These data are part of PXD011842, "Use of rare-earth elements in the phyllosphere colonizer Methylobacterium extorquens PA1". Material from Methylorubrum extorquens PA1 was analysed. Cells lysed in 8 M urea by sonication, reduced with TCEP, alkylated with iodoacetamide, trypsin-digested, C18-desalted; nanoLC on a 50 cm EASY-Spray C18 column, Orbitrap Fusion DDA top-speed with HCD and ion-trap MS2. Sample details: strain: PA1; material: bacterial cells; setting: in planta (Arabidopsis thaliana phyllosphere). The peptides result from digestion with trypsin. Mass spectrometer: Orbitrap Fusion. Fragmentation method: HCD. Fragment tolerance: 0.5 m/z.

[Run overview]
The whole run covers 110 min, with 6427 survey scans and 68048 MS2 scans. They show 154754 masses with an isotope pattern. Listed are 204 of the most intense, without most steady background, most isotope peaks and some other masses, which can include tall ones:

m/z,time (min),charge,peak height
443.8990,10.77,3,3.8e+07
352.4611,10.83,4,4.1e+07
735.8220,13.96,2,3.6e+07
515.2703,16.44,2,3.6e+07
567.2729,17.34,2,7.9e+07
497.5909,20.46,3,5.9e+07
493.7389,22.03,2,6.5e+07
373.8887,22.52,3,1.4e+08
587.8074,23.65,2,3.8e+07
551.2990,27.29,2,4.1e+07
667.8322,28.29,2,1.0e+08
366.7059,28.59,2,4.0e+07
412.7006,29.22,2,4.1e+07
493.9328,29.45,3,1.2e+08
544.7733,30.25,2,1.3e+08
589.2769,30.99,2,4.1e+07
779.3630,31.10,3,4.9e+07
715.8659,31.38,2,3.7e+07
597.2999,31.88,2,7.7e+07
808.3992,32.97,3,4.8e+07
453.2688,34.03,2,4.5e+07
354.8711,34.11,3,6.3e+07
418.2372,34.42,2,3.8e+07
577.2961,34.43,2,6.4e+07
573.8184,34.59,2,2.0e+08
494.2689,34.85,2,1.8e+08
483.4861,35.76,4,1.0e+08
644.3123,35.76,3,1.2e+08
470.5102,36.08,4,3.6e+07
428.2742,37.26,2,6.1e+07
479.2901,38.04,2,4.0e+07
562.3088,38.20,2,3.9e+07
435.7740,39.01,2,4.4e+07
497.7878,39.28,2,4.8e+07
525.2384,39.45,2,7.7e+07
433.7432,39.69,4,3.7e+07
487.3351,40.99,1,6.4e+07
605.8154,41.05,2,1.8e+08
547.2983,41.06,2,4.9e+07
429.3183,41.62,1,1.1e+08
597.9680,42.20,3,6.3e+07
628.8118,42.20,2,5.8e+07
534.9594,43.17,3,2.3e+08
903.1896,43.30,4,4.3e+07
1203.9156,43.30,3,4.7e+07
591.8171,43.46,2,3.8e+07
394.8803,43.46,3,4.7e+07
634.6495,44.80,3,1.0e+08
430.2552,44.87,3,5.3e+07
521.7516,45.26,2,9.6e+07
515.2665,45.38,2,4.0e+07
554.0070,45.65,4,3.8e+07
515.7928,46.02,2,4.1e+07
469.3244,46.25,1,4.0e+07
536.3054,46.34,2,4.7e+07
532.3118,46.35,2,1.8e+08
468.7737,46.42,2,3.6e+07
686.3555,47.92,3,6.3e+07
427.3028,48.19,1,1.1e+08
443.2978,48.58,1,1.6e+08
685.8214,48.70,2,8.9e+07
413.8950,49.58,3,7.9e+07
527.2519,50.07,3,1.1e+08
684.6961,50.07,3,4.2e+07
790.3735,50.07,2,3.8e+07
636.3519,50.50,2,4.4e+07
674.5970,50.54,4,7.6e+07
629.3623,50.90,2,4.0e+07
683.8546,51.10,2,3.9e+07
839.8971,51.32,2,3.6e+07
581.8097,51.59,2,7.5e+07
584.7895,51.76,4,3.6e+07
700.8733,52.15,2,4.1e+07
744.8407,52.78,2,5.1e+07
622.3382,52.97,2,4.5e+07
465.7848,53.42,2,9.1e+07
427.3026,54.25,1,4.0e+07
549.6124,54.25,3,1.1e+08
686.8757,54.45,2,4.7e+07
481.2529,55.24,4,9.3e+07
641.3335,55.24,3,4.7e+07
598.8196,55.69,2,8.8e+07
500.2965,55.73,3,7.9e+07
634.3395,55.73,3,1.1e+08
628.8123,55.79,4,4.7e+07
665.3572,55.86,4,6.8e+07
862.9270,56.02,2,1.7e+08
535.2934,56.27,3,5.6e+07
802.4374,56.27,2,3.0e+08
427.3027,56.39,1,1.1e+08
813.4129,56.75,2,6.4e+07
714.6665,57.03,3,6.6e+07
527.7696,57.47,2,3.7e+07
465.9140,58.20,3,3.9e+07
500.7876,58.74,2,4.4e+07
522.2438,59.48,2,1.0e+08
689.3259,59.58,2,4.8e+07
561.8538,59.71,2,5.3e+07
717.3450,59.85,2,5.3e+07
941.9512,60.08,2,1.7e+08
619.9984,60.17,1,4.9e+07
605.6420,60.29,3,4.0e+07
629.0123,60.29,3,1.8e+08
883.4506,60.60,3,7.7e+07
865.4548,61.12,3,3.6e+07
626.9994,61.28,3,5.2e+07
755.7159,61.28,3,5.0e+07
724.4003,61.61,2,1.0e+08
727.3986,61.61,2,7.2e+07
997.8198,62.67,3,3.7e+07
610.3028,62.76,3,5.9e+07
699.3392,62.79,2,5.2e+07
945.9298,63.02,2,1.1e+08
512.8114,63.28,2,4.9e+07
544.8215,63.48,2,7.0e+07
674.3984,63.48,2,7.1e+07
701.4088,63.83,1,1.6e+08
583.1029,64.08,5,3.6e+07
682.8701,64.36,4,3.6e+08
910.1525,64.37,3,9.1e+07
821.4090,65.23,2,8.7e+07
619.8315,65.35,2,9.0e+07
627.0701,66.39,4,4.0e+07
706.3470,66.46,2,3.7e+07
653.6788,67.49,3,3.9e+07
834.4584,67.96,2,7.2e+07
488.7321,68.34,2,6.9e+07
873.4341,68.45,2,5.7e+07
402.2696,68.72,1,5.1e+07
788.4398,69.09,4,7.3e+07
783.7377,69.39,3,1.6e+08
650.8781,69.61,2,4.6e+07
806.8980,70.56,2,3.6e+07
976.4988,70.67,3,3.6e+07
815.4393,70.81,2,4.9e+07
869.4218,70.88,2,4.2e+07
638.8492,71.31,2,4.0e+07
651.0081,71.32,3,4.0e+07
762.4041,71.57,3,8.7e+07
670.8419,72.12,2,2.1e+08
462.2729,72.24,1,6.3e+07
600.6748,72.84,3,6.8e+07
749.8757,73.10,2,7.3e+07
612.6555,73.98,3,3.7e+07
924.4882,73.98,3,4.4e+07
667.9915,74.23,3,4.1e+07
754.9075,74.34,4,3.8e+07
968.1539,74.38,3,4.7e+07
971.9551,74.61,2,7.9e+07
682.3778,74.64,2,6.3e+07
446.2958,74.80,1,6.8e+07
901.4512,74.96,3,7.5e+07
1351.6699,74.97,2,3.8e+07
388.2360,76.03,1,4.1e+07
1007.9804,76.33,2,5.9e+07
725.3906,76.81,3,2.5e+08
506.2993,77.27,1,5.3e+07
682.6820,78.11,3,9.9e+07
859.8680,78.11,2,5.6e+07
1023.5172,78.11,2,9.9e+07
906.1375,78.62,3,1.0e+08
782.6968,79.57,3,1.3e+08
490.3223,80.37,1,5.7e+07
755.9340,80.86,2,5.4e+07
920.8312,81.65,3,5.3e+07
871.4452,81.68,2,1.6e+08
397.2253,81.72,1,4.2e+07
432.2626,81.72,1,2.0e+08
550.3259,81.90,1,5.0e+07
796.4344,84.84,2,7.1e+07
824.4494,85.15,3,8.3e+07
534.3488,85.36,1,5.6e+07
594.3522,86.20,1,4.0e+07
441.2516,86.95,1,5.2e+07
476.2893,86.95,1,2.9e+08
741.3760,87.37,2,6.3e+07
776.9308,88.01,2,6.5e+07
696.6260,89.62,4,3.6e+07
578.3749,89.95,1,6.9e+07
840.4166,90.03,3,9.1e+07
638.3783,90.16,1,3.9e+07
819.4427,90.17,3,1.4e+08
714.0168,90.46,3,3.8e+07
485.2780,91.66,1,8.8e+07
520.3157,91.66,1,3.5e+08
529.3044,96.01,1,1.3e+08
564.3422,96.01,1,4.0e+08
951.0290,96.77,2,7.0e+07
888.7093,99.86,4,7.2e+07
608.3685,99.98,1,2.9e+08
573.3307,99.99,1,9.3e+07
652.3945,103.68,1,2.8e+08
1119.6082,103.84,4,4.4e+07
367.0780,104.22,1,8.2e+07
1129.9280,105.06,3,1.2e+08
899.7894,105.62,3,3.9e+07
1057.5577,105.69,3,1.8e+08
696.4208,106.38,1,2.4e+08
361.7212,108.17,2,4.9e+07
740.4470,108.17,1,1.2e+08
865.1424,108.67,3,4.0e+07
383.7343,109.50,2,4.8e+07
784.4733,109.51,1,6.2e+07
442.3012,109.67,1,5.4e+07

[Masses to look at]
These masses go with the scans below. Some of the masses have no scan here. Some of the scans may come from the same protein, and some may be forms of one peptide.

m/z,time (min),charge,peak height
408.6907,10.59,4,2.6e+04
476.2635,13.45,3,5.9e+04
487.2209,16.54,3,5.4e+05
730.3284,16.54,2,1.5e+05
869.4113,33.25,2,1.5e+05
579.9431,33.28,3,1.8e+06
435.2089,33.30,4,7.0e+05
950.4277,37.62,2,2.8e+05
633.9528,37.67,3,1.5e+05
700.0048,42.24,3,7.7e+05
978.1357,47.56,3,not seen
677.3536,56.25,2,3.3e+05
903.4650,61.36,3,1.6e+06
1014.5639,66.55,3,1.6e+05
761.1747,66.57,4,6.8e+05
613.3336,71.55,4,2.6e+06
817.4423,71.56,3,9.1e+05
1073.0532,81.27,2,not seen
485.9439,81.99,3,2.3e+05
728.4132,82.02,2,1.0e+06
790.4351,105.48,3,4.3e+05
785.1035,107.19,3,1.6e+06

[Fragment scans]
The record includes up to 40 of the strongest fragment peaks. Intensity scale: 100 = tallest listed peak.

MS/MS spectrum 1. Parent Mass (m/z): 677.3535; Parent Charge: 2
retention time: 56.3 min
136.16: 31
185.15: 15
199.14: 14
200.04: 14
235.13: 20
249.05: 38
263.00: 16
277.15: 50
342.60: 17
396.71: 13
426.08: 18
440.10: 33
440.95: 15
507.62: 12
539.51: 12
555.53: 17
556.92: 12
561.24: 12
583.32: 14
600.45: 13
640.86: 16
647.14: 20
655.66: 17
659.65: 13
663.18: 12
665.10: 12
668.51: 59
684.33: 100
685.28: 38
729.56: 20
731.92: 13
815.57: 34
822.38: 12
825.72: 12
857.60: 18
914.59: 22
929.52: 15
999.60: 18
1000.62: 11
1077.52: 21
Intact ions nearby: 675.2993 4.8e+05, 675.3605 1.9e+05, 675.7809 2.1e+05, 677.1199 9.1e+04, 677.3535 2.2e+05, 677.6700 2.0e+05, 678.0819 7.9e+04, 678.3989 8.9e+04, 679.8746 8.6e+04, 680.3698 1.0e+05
Ranked matches:
#1 LYYVMPGGQAVR, probability 75%
Ions assigned: [(136.16, "immonium Y"), (249.05, "a2"), (277.15, "b2"), (342.60, "y7^2+"), (440.10, "b3"), (539.51, "y10^2+ or b4"), (668.51, "precursor-H2O^2+"), (684.33, "y7"), (685.28, "y7 M+1"), (815.57, "y8"), (914.59, "y9"), (1077.52, "y10")]

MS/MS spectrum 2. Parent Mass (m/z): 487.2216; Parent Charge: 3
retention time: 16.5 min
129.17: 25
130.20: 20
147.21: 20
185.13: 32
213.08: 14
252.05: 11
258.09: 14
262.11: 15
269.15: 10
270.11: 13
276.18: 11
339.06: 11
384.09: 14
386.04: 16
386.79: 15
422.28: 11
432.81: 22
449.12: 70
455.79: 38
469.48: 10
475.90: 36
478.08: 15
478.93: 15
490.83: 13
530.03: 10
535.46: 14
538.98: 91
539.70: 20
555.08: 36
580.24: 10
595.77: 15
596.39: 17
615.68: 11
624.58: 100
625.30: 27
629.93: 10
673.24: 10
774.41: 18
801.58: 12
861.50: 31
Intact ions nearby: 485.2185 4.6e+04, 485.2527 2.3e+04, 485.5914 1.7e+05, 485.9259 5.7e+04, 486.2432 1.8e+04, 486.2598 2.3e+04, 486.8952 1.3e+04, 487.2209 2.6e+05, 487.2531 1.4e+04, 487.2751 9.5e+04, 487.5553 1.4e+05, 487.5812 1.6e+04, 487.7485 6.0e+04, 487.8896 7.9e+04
Ranked matches:
#1 DPGNPDRETAMEK, probability 99%
Ions assigned: [(129.17, "y1-H2O"), (147.21, "y1"), (185.13, "a2"), (213.08, "b2"), (252.05, "b3-H2O"), (258.09, "y2-H2O"), (270.11, "b3"), (276.18, "y2"), (384.09, "b4"), (449.12, "y12^3+"), (478.08, "y4"), (538.98, "y9^2+"), (595.77, "y10^2+"), (624.58, "y11^2+"), (673.24, "y12^2+")]

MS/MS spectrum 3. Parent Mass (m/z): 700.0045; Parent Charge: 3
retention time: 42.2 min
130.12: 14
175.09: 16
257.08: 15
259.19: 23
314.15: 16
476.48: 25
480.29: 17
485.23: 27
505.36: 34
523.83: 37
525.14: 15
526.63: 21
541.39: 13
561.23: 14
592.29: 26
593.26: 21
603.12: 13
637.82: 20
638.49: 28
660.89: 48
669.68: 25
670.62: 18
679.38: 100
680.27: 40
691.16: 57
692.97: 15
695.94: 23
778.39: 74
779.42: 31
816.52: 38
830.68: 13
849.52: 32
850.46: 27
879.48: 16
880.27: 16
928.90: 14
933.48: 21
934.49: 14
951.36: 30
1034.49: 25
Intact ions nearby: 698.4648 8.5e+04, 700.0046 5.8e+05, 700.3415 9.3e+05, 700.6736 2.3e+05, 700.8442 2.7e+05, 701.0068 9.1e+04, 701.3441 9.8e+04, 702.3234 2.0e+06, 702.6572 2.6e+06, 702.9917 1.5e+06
Ranked matches:
#1 IHGSNEPDTIGQAVSSGC[Carbamidomethyl]IR, probability 99%
Ions assigned: [(175.09, "y1"), (476.48, "b9^2+"), (505.36, "y4"), (523.83, "b10-H2O^2+"), (561.23, "b11^2+"), (592.29, "y5"), (638.49, "b6"), (660.89, "b13^2+"), (679.38, "y6"), (680.27, "y6 M+1"), (778.39, "y7"), (779.42, "y7 M+1"), (849.52, "y8"), (933.48, "b9-H2O"), (934.49, "b9-H2O M+1"), (951.36, "b9"), (1034.49, "y10")]

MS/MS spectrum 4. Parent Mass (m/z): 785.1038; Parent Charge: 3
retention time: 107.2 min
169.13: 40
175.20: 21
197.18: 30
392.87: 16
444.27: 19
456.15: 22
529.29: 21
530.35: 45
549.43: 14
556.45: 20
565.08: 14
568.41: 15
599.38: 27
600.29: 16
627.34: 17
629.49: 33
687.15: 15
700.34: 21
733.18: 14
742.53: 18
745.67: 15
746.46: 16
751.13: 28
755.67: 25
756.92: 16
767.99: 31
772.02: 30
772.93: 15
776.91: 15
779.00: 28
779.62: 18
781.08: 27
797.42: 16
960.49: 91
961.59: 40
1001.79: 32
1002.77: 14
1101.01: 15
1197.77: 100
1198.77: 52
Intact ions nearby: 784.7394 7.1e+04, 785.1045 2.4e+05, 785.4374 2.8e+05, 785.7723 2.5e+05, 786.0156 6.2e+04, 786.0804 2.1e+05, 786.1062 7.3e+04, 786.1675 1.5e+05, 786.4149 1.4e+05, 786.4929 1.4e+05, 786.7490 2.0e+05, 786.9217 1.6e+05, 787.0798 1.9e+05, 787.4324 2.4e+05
Ranked matches:
#1 FIGIHFMNPVPVMQLVELIR, probability 99%
Ions assigned: [(175.20, "y1"), (529.29, "b9^2+"), (530.35, "y4"), (568.41, "b5"), (599.38, "y10^2+"), (627.34, "b11^2+"), (629.49, "y5"), (742.53, "y6"), (745.67, "y13-H2O^2+"), (797.42, "b14-H2O^2+"), (960.49, "b8"), (961.59, "b8 M+1"), (1001.79, "y8"), (1002.77, "y8 M+1"), (1197.77, "y10"), (1198.77, "y10 M+1")]

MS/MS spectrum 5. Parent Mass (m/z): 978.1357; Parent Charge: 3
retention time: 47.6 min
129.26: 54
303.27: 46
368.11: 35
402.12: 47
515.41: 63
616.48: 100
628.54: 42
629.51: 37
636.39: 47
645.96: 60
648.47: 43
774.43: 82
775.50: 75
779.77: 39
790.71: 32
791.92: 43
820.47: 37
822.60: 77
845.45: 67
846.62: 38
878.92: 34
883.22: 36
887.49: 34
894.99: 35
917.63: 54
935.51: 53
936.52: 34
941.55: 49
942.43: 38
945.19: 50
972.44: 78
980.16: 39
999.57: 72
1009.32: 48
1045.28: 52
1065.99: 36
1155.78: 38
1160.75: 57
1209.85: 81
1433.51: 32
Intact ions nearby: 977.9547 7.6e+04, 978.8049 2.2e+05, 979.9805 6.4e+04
Ranked matches:
#1 TGDKIPAHDPGLSPLGTDDEAAGTPADASR, probability 90%
Ions assigned: [(402.12, "b4"), (515.41, "b5"), (616.48, "y6"), (774.43, "y8"), (820.47, "b8"), (822.60, "y17^2+"), (845.45, "y9"), (846.62, "y9 M+1"), (935.51, "b9"), (936.52, "b9 M+1"), (972.44, "precursor-H2O^3+"), (999.57, "y21^2+"), (1009.32, "b20^2+"), (1160.75, "y12"), (1209.85, "y25^2+"), (1433.51, "y15")]

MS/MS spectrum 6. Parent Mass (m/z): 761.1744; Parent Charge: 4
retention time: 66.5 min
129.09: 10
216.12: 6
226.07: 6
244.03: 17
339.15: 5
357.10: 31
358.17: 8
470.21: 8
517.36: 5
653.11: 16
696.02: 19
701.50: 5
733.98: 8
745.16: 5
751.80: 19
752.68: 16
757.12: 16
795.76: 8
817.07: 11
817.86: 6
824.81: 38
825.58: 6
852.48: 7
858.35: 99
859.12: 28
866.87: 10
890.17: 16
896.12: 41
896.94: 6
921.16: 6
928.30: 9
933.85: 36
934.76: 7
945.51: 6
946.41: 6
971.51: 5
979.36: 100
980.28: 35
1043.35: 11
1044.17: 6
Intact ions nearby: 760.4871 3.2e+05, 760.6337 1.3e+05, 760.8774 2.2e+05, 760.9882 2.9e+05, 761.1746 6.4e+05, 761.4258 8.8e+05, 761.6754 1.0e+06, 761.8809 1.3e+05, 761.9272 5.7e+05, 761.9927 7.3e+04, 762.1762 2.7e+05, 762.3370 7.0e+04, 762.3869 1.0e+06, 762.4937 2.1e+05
Ranked matches:
#1 NELLTSDALKPQVSGGPARPPLVLASASPR, probability 90%
Ions assigned: [(216.12, "a2"), (226.07, "b2-H2O"), (244.03, "b2"), (339.15, "b3-H2O"), (357.10, "b3"), (358.17, "b3 M+1"), (470.21, "b4"), (517.36, "y5"), (653.11, "y20^3+"), (696.02, "y21^3+"), (701.50, "y7"), (745.16, "y15^2+"), (795.76, "y24^3+"), (817.07, "y17^2+"), (824.81, "y25^3+"), (858.35, "y26^3+"), (866.87, "y18^2+"), (890.17, "b18^2+"), (896.12, "y27^3+"), (933.85, "y28^3+"), (979.36, "y20^2+"), (1043.35, "y21^2+")]

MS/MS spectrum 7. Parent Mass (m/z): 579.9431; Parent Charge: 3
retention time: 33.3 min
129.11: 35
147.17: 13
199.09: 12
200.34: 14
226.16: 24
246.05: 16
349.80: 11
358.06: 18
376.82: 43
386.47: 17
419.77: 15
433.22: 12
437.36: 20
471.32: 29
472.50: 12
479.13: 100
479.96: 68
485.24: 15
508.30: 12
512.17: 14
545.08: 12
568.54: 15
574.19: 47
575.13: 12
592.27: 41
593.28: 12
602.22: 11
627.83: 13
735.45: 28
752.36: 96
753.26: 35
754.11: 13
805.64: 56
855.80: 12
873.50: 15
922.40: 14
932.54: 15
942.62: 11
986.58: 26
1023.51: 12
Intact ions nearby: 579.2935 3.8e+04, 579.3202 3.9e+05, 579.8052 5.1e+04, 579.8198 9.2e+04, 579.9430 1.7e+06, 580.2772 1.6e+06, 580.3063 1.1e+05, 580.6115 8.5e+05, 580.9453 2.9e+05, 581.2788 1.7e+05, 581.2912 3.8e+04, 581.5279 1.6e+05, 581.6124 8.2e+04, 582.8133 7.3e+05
Ranked matches:
#1 KDDKIDTGIC[Carbamidomethyl]IGC[Carbamidomethyl]DK, probability 99%
Ions assigned: [(129.11, "y1-H2O"), (147.17, "y1"), (226.16, "b2-H2O"), (376.82, "y6^2+"), (433.22, "y7^2+"), (437.36, "b8^2+"), (479.13, "y4"), (485.24, "b9-NH3^2+ or b9-H2O^2+"), (512.17, "y9^2+"), (592.27, "y5"), (593.28, "y5 M+1"), (752.36, "y6"), (753.26, "y6 M+1"), (805.64, "y14^2+"), (873.50, "b8"), (922.40, "y8"), (986.58, "b9"), (1023.51, "y9")]

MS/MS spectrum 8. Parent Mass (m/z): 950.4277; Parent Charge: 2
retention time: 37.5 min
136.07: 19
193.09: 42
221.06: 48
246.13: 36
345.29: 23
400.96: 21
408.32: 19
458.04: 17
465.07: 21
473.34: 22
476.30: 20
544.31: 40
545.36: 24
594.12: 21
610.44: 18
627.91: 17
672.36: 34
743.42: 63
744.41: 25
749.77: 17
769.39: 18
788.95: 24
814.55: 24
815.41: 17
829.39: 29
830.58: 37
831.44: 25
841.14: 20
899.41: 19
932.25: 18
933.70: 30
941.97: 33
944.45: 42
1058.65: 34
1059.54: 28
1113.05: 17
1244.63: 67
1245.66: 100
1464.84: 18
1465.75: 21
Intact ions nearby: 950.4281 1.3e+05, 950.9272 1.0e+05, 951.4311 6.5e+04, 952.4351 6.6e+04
Ranked matches:
#1 GYSQGYGEDEAAQAQVAR, probability 99%
Ions assigned: [(136.07, "immonium Y"), (193.09, "a2"), (221.06, "b2"), (246.13, "y2"), (345.29, "y3"), (408.32, "a4"), (473.34, "y4"), (476.30, "b5-NH3"), (544.31, "y5"), (672.36, "y6"), (743.42, "y7"), (744.41, "y7 M+1"), (814.55, "y8"), (1058.65, "y10"), (1059.54, "y10 M+1"), (1244.63, "y12"), (1464.84, "y14")]

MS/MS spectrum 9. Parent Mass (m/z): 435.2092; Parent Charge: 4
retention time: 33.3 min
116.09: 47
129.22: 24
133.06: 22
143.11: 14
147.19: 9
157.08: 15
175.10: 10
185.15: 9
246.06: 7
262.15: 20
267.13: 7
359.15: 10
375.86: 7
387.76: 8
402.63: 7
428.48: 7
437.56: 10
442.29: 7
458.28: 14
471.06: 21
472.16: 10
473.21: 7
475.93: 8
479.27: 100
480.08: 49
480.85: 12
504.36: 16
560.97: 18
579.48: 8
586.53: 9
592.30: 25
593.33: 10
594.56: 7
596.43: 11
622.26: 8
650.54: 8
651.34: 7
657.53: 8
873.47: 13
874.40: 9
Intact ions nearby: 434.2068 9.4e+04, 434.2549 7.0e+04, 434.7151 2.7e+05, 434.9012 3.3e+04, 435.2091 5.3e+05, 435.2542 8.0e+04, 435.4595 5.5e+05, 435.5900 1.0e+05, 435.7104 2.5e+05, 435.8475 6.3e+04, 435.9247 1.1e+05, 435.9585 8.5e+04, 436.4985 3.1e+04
The same neutral mass as scan 7, in a different charge state and at about the same time. Recurring here: that scan's b8, b8^2+, y1, y4 and y5.
Ranked matches:
#1 KDDKIDTGIC[Carbamidomethyl]IGC[Carbamidomethyl]DK, probability 90%
Ions assigned: [(129.22, "y1-H2O"), (147.19, "y1"), (262.15, "y2"), (359.15, "b3"), (428.48, "b8-H2O^2+"), (437.56, "b8^2+"), (479.27, "y4"), (560.97, "y10-H2O^2+"), (592.30, "y5"), (593.33, "y5 M+1"), (873.47, "b8"), (874.40, "b8 M+1")]

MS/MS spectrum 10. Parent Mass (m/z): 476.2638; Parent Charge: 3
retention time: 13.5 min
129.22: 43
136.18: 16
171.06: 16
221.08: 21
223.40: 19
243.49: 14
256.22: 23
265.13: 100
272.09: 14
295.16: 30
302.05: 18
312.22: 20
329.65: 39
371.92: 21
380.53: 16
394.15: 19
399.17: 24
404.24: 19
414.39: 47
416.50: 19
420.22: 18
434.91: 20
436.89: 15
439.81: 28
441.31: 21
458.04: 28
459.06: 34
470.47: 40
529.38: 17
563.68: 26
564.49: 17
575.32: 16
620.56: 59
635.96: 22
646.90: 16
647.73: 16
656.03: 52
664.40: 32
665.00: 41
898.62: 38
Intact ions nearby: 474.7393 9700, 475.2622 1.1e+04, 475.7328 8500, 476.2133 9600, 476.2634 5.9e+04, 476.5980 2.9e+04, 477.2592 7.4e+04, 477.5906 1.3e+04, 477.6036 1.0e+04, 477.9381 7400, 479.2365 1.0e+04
Ranked matches:
#1 VALAREEETRPR, probability 99%
Ions assigned: [(171.06, "b2"), (256.22, "a3 or b5^2+"), (265.13, "y4^2+"), (272.09, "y2"), (329.65, "y5^2+"), (394.15, "y6^2+"), (459.06, "y7^2+"), (470.47, "precursor-H2O^3+"), (529.38, "y4"), (664.40, "y11^2+"), (898.62, "b8")]

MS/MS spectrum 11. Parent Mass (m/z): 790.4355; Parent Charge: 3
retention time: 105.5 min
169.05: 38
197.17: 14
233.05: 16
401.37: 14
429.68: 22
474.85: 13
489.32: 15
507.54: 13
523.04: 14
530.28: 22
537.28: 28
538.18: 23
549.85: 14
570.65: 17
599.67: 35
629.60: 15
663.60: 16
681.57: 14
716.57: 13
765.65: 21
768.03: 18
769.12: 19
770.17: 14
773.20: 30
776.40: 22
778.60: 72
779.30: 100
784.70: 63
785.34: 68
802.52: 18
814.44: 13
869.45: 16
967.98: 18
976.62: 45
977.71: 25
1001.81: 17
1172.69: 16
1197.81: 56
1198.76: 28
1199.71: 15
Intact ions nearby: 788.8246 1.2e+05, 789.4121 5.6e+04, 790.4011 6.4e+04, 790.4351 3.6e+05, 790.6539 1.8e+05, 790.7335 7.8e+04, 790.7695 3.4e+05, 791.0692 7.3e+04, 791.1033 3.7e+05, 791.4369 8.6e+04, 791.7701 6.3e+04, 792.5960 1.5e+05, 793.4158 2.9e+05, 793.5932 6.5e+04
Compared with scan 4, the neutral mass is about 16.00 Da heavier. Shared peaks include scan 4's y4, y5, y8, y10 and y10^2+. Shifted by that mass, divided by the ion's charge: that scan's b8 to 976.62, b9^2+ to 537.28.
Ranked matches:
#1 FIGIHFM[Oxidation]NPVPVMQLVELIR, probability 90%
Ions assigned: [(401.37, "y3"), (530.28, "y4"), (537.28, "b9^2+"), (599.67, "y10^2+"), (629.60, "y5"), (784.70, "precursor-H2O^3+"), (814.44, "b14^2+"), (976.62, "b8"), (977.71, "b8 M+1"), (1001.81, "y8"), (1172.69, "b10"), (1197.81, "y10"), (1198.76, "y10 M+1")]

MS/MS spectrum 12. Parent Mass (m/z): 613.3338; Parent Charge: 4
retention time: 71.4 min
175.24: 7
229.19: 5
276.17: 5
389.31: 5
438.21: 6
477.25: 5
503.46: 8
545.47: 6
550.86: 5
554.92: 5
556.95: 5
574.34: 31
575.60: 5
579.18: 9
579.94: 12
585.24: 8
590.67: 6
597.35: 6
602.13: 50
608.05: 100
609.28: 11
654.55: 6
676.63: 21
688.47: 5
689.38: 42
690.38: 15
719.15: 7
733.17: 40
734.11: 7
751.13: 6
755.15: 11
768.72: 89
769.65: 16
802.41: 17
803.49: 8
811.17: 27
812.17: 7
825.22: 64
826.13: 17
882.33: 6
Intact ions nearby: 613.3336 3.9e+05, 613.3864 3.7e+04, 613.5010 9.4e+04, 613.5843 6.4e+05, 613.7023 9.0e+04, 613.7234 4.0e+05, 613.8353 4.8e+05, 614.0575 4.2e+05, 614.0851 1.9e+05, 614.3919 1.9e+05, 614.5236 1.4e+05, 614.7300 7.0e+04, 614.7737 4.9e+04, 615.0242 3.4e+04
Ranked matches:
#1 LNDRDPQRIDAGLALIDANLTR, probability 99%
Ions assigned: [(175.24, "y1"), (276.17, "y2"), (389.31, "y3"), (503.46, "y4"), (554.92, "b9^2+"), (574.34, "y5"), (579.18, "y11^2+"), (597.35, "b5-NH3"), (676.63, "b12^2+"), (689.38, "y6"), (690.38, "y6 M+1"), (733.17, "b13^2+"), (768.72, "b14^2+"), (802.41, "y7"), (803.49, "y7 M+1"), (825.22, "b15^2+")]

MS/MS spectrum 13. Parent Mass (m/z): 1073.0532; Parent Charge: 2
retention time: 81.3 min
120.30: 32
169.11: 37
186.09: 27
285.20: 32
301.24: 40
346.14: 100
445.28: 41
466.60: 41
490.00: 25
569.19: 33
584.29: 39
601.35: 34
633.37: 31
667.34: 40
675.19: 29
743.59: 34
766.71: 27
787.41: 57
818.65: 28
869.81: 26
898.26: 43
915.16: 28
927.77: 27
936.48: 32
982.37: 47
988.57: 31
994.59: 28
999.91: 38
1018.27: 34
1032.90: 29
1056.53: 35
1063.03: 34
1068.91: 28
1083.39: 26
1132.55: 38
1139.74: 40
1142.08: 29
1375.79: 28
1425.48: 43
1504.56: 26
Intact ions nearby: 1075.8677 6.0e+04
Ranked matches: no peptide assigned

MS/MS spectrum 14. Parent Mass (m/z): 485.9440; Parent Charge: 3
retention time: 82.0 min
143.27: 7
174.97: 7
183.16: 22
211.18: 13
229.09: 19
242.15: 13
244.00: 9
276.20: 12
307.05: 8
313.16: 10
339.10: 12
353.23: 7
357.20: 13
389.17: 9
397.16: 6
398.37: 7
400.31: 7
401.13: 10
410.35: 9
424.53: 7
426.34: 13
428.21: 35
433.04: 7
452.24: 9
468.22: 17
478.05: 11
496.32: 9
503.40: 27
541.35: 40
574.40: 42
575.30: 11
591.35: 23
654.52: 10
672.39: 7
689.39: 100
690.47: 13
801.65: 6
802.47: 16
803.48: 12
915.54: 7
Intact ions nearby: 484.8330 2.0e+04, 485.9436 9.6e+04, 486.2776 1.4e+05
Compared with scan 12, the neutral mass is about 994.50 Da lighter. Shared peaks include that scan's y2, y3, y4, y5, y6 and y7.
Ranked matches:
#1 IDAGLALIDANLTR, probability 99%
Ions assigned: [(211.18, "b2-H2O"), (229.09, "b2"), (276.20, "y2"), (357.20, "b4"), (389.17, "y3"), (452.24, "b5-H2O"), (468.22, "b10-H2O^2+"), (503.40, "y4"), (541.35, "b6"), (574.40, "y5"), (575.30, "y5 M+1"), (654.52, "b7"), (689.39, "y6"), (690.47, "y6 M+1"), (802.47, "y7"), (915.54, "y8")]

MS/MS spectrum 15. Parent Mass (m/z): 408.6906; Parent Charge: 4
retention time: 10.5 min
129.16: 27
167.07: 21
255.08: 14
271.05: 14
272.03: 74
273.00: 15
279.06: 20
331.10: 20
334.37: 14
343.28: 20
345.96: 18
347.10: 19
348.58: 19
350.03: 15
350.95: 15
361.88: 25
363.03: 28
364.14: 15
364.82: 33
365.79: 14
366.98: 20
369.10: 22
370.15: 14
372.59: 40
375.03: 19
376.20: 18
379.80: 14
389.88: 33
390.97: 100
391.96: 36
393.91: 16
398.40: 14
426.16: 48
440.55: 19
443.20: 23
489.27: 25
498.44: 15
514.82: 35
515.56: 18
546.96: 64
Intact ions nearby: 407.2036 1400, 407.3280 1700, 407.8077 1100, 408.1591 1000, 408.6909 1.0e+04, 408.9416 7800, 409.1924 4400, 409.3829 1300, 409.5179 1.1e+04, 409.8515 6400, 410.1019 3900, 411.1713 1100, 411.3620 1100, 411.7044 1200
Ranked matches: unassigned

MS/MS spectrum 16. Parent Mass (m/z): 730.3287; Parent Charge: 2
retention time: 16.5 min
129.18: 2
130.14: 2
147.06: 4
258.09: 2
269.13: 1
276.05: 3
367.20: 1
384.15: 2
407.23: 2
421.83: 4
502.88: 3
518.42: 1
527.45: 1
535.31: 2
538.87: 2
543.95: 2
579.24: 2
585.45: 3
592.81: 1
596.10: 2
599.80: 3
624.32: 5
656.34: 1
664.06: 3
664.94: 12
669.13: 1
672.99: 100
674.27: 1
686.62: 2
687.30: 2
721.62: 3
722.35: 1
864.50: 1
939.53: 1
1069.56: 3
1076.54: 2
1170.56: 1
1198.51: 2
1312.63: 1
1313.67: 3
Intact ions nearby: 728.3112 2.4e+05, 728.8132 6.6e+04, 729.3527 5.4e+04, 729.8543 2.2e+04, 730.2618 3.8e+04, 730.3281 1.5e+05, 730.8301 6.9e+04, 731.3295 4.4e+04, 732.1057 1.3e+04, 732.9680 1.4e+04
Same neutral mass as scan 2, in a different charge state and at about the same time. Shared peaks include that scan's b4, y1, y2, y11^2+ and y12^2+.
Ranked matches:
#1 DPGNPDRETAMEK, probability 99%
Ions assigned: [(130.14, "y1-NH3"), (147.06, "y1"), (276.05, "y2"), (384.15, "b4"), (407.23, "y3"), (624.32, "y11^2+"), (672.99, "y12^2+"), (1076.54, "y9"), (1313.67, "b12")]

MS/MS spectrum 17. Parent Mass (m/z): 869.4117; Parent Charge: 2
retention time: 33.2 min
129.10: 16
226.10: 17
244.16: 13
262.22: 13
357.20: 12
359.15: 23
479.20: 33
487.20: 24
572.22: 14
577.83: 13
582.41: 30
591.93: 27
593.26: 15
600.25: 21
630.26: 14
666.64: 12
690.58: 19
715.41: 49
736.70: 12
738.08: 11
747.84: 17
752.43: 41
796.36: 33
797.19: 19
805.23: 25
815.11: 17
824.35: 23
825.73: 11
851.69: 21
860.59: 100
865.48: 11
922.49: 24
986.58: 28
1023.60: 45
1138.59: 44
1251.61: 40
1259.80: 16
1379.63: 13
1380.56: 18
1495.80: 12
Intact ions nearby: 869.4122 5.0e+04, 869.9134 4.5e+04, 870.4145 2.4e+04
Same neutral mass as scan 9, in a different charge state and at about the same time. The peaks in common include scan 9's b3, y2 and y4.
Ranked matches:
#1 KDDKIDTGIC[Carbamidomethyl]IGC[Carbamidomethyl]DK, probability 99%
Ions assigned: [(129.10, "y1-H2O"), (226.10, "b2-H2O"), (244.16, "b2"), (262.22, "y2"), (359.15, "b3"), (479.20, "y4"), (487.20, "b4"), (572.22, "a5"), (582.41, "b5-H2O"), (600.25, "b5"), (630.26, "b11^2+"), (690.58, "y12^2+"), (715.41, "b6"), (747.84, "y13^2+"), (752.43, "y6"), (796.36, "b14^2+ or y14-H2O^2+"), (860.59, "precursor-H2O^2+"), (865.48, "y7"), (922.49, "y8"), (986.58, "b9"), (1023.60, "y9"), (1138.59, "y10"), (1251.61, "y11"), (1259.80, "b11"), (1379.63, "y12")]

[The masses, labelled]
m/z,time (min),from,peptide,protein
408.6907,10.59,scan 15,no label,-
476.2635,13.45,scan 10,VALAREEETRPR,Uncharacterized protein (A0A1S1P9Q1)
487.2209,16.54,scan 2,DPGNPDRETAMEK,Uncharacterized protein (A0A1S1PAR9)
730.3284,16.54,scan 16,DPGNPDRETAMEK,Uncharacterized protein (A0A1S1PAR9)
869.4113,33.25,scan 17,KDDKIDTGIC[Carbamidomethyl]IGC[Carbamidomethyl]DK,Uncharacterized protein (A0A1S1PAR9)
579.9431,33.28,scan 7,KDDKIDTGIC[Carbamidomethyl]IGC[Carbamidomethyl]DK,Uncharacterized protein (A0A1S1PAR9)
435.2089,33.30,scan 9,KDDKIDTGIC[Carbamidomethyl]IGC[Carbamidomethyl]DK,Uncharacterized protein (A0A1S1PAR9)
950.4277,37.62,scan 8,GYSQGYGEDEAAQAQVAR,"L,D-transpeptidase (A0AAX3W9D0)"
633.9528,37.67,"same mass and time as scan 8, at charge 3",GYSQGYGEDEAAQAQVAR,"L,D-transpeptidase (A0AAX3W9D0)"
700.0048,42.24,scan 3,IHGSNEPDTIGQAVSSGC[Carbamidomethyl]IR,"L,D-transpeptidase (A0AAX3W9D0)"
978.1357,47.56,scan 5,TGDKIPAHDPGLSPLGTDDEAAGTPADASR,Uncharacterized protein (A0A1S1P9Q1)
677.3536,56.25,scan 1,LYYVMPGGQAVR (uncertain),"L,D-transpeptidase (A0AAX3W9D0), if the peptide is right"
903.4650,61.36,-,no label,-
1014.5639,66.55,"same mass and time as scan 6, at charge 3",NELLTSDALKPQVSGGPARPPLVLASASPR,dTTP/UTP pyrophosphatase (A0A1S1P5B2)
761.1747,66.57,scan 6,NELLTSDALKPQVSGGPARPPLVLASASPR,dTTP/UTP pyrophosphatase (A0A1S1P5B2)
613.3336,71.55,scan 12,LNDRDPQRIDAGLALIDANLTR,hbdA
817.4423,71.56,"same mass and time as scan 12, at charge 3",LNDRDPQRIDAGLALIDANLTR,hbdA
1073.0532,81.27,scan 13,no label,-
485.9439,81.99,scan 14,IDAGLALIDANLTR,hbdA
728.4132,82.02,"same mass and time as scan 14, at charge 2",IDAGLALIDANLTR,hbdA
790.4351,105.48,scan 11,FIGIHFM[Oxidation]NPVPVMQLVELIR,hbdA
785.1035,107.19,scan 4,FIGIHFMNPVPVMQLVELIR,hbdA

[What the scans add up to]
- Scans 2, 7, 9, 16 and 17: 2 peptides of Uncharacterized protein (BK022_00405, A0A1S1PAR9, Methylorubrum extorquens). These scans cover residues 60-87 of its 87 residues.
- Scans 3 and 8: 2 peptides of L,D-transpeptidase (KEC54_14460, A0AAX3W9D0, Methylorubrum extorquens). These scans cover residues 62-79 and 182-201 of its 223 residues. Scan 1 may belong here too.
- Scans 4, 11, 12 and 14: 3 peptides of 3-hydroxybutyryl-CoA dehydrogenase (hbdA, A0A1P8QWF7, Methylorubrum extorquens). These scans cover residues 33-54 and 138-157 of its 293 residues.
- Scans 5 and 10: 2 peptides of Uncharacterized protein (BK022_06340, A0A1S1P9Q1, Methylorubrum extorquens). These scans cover residues 39-80 of its 120 residues.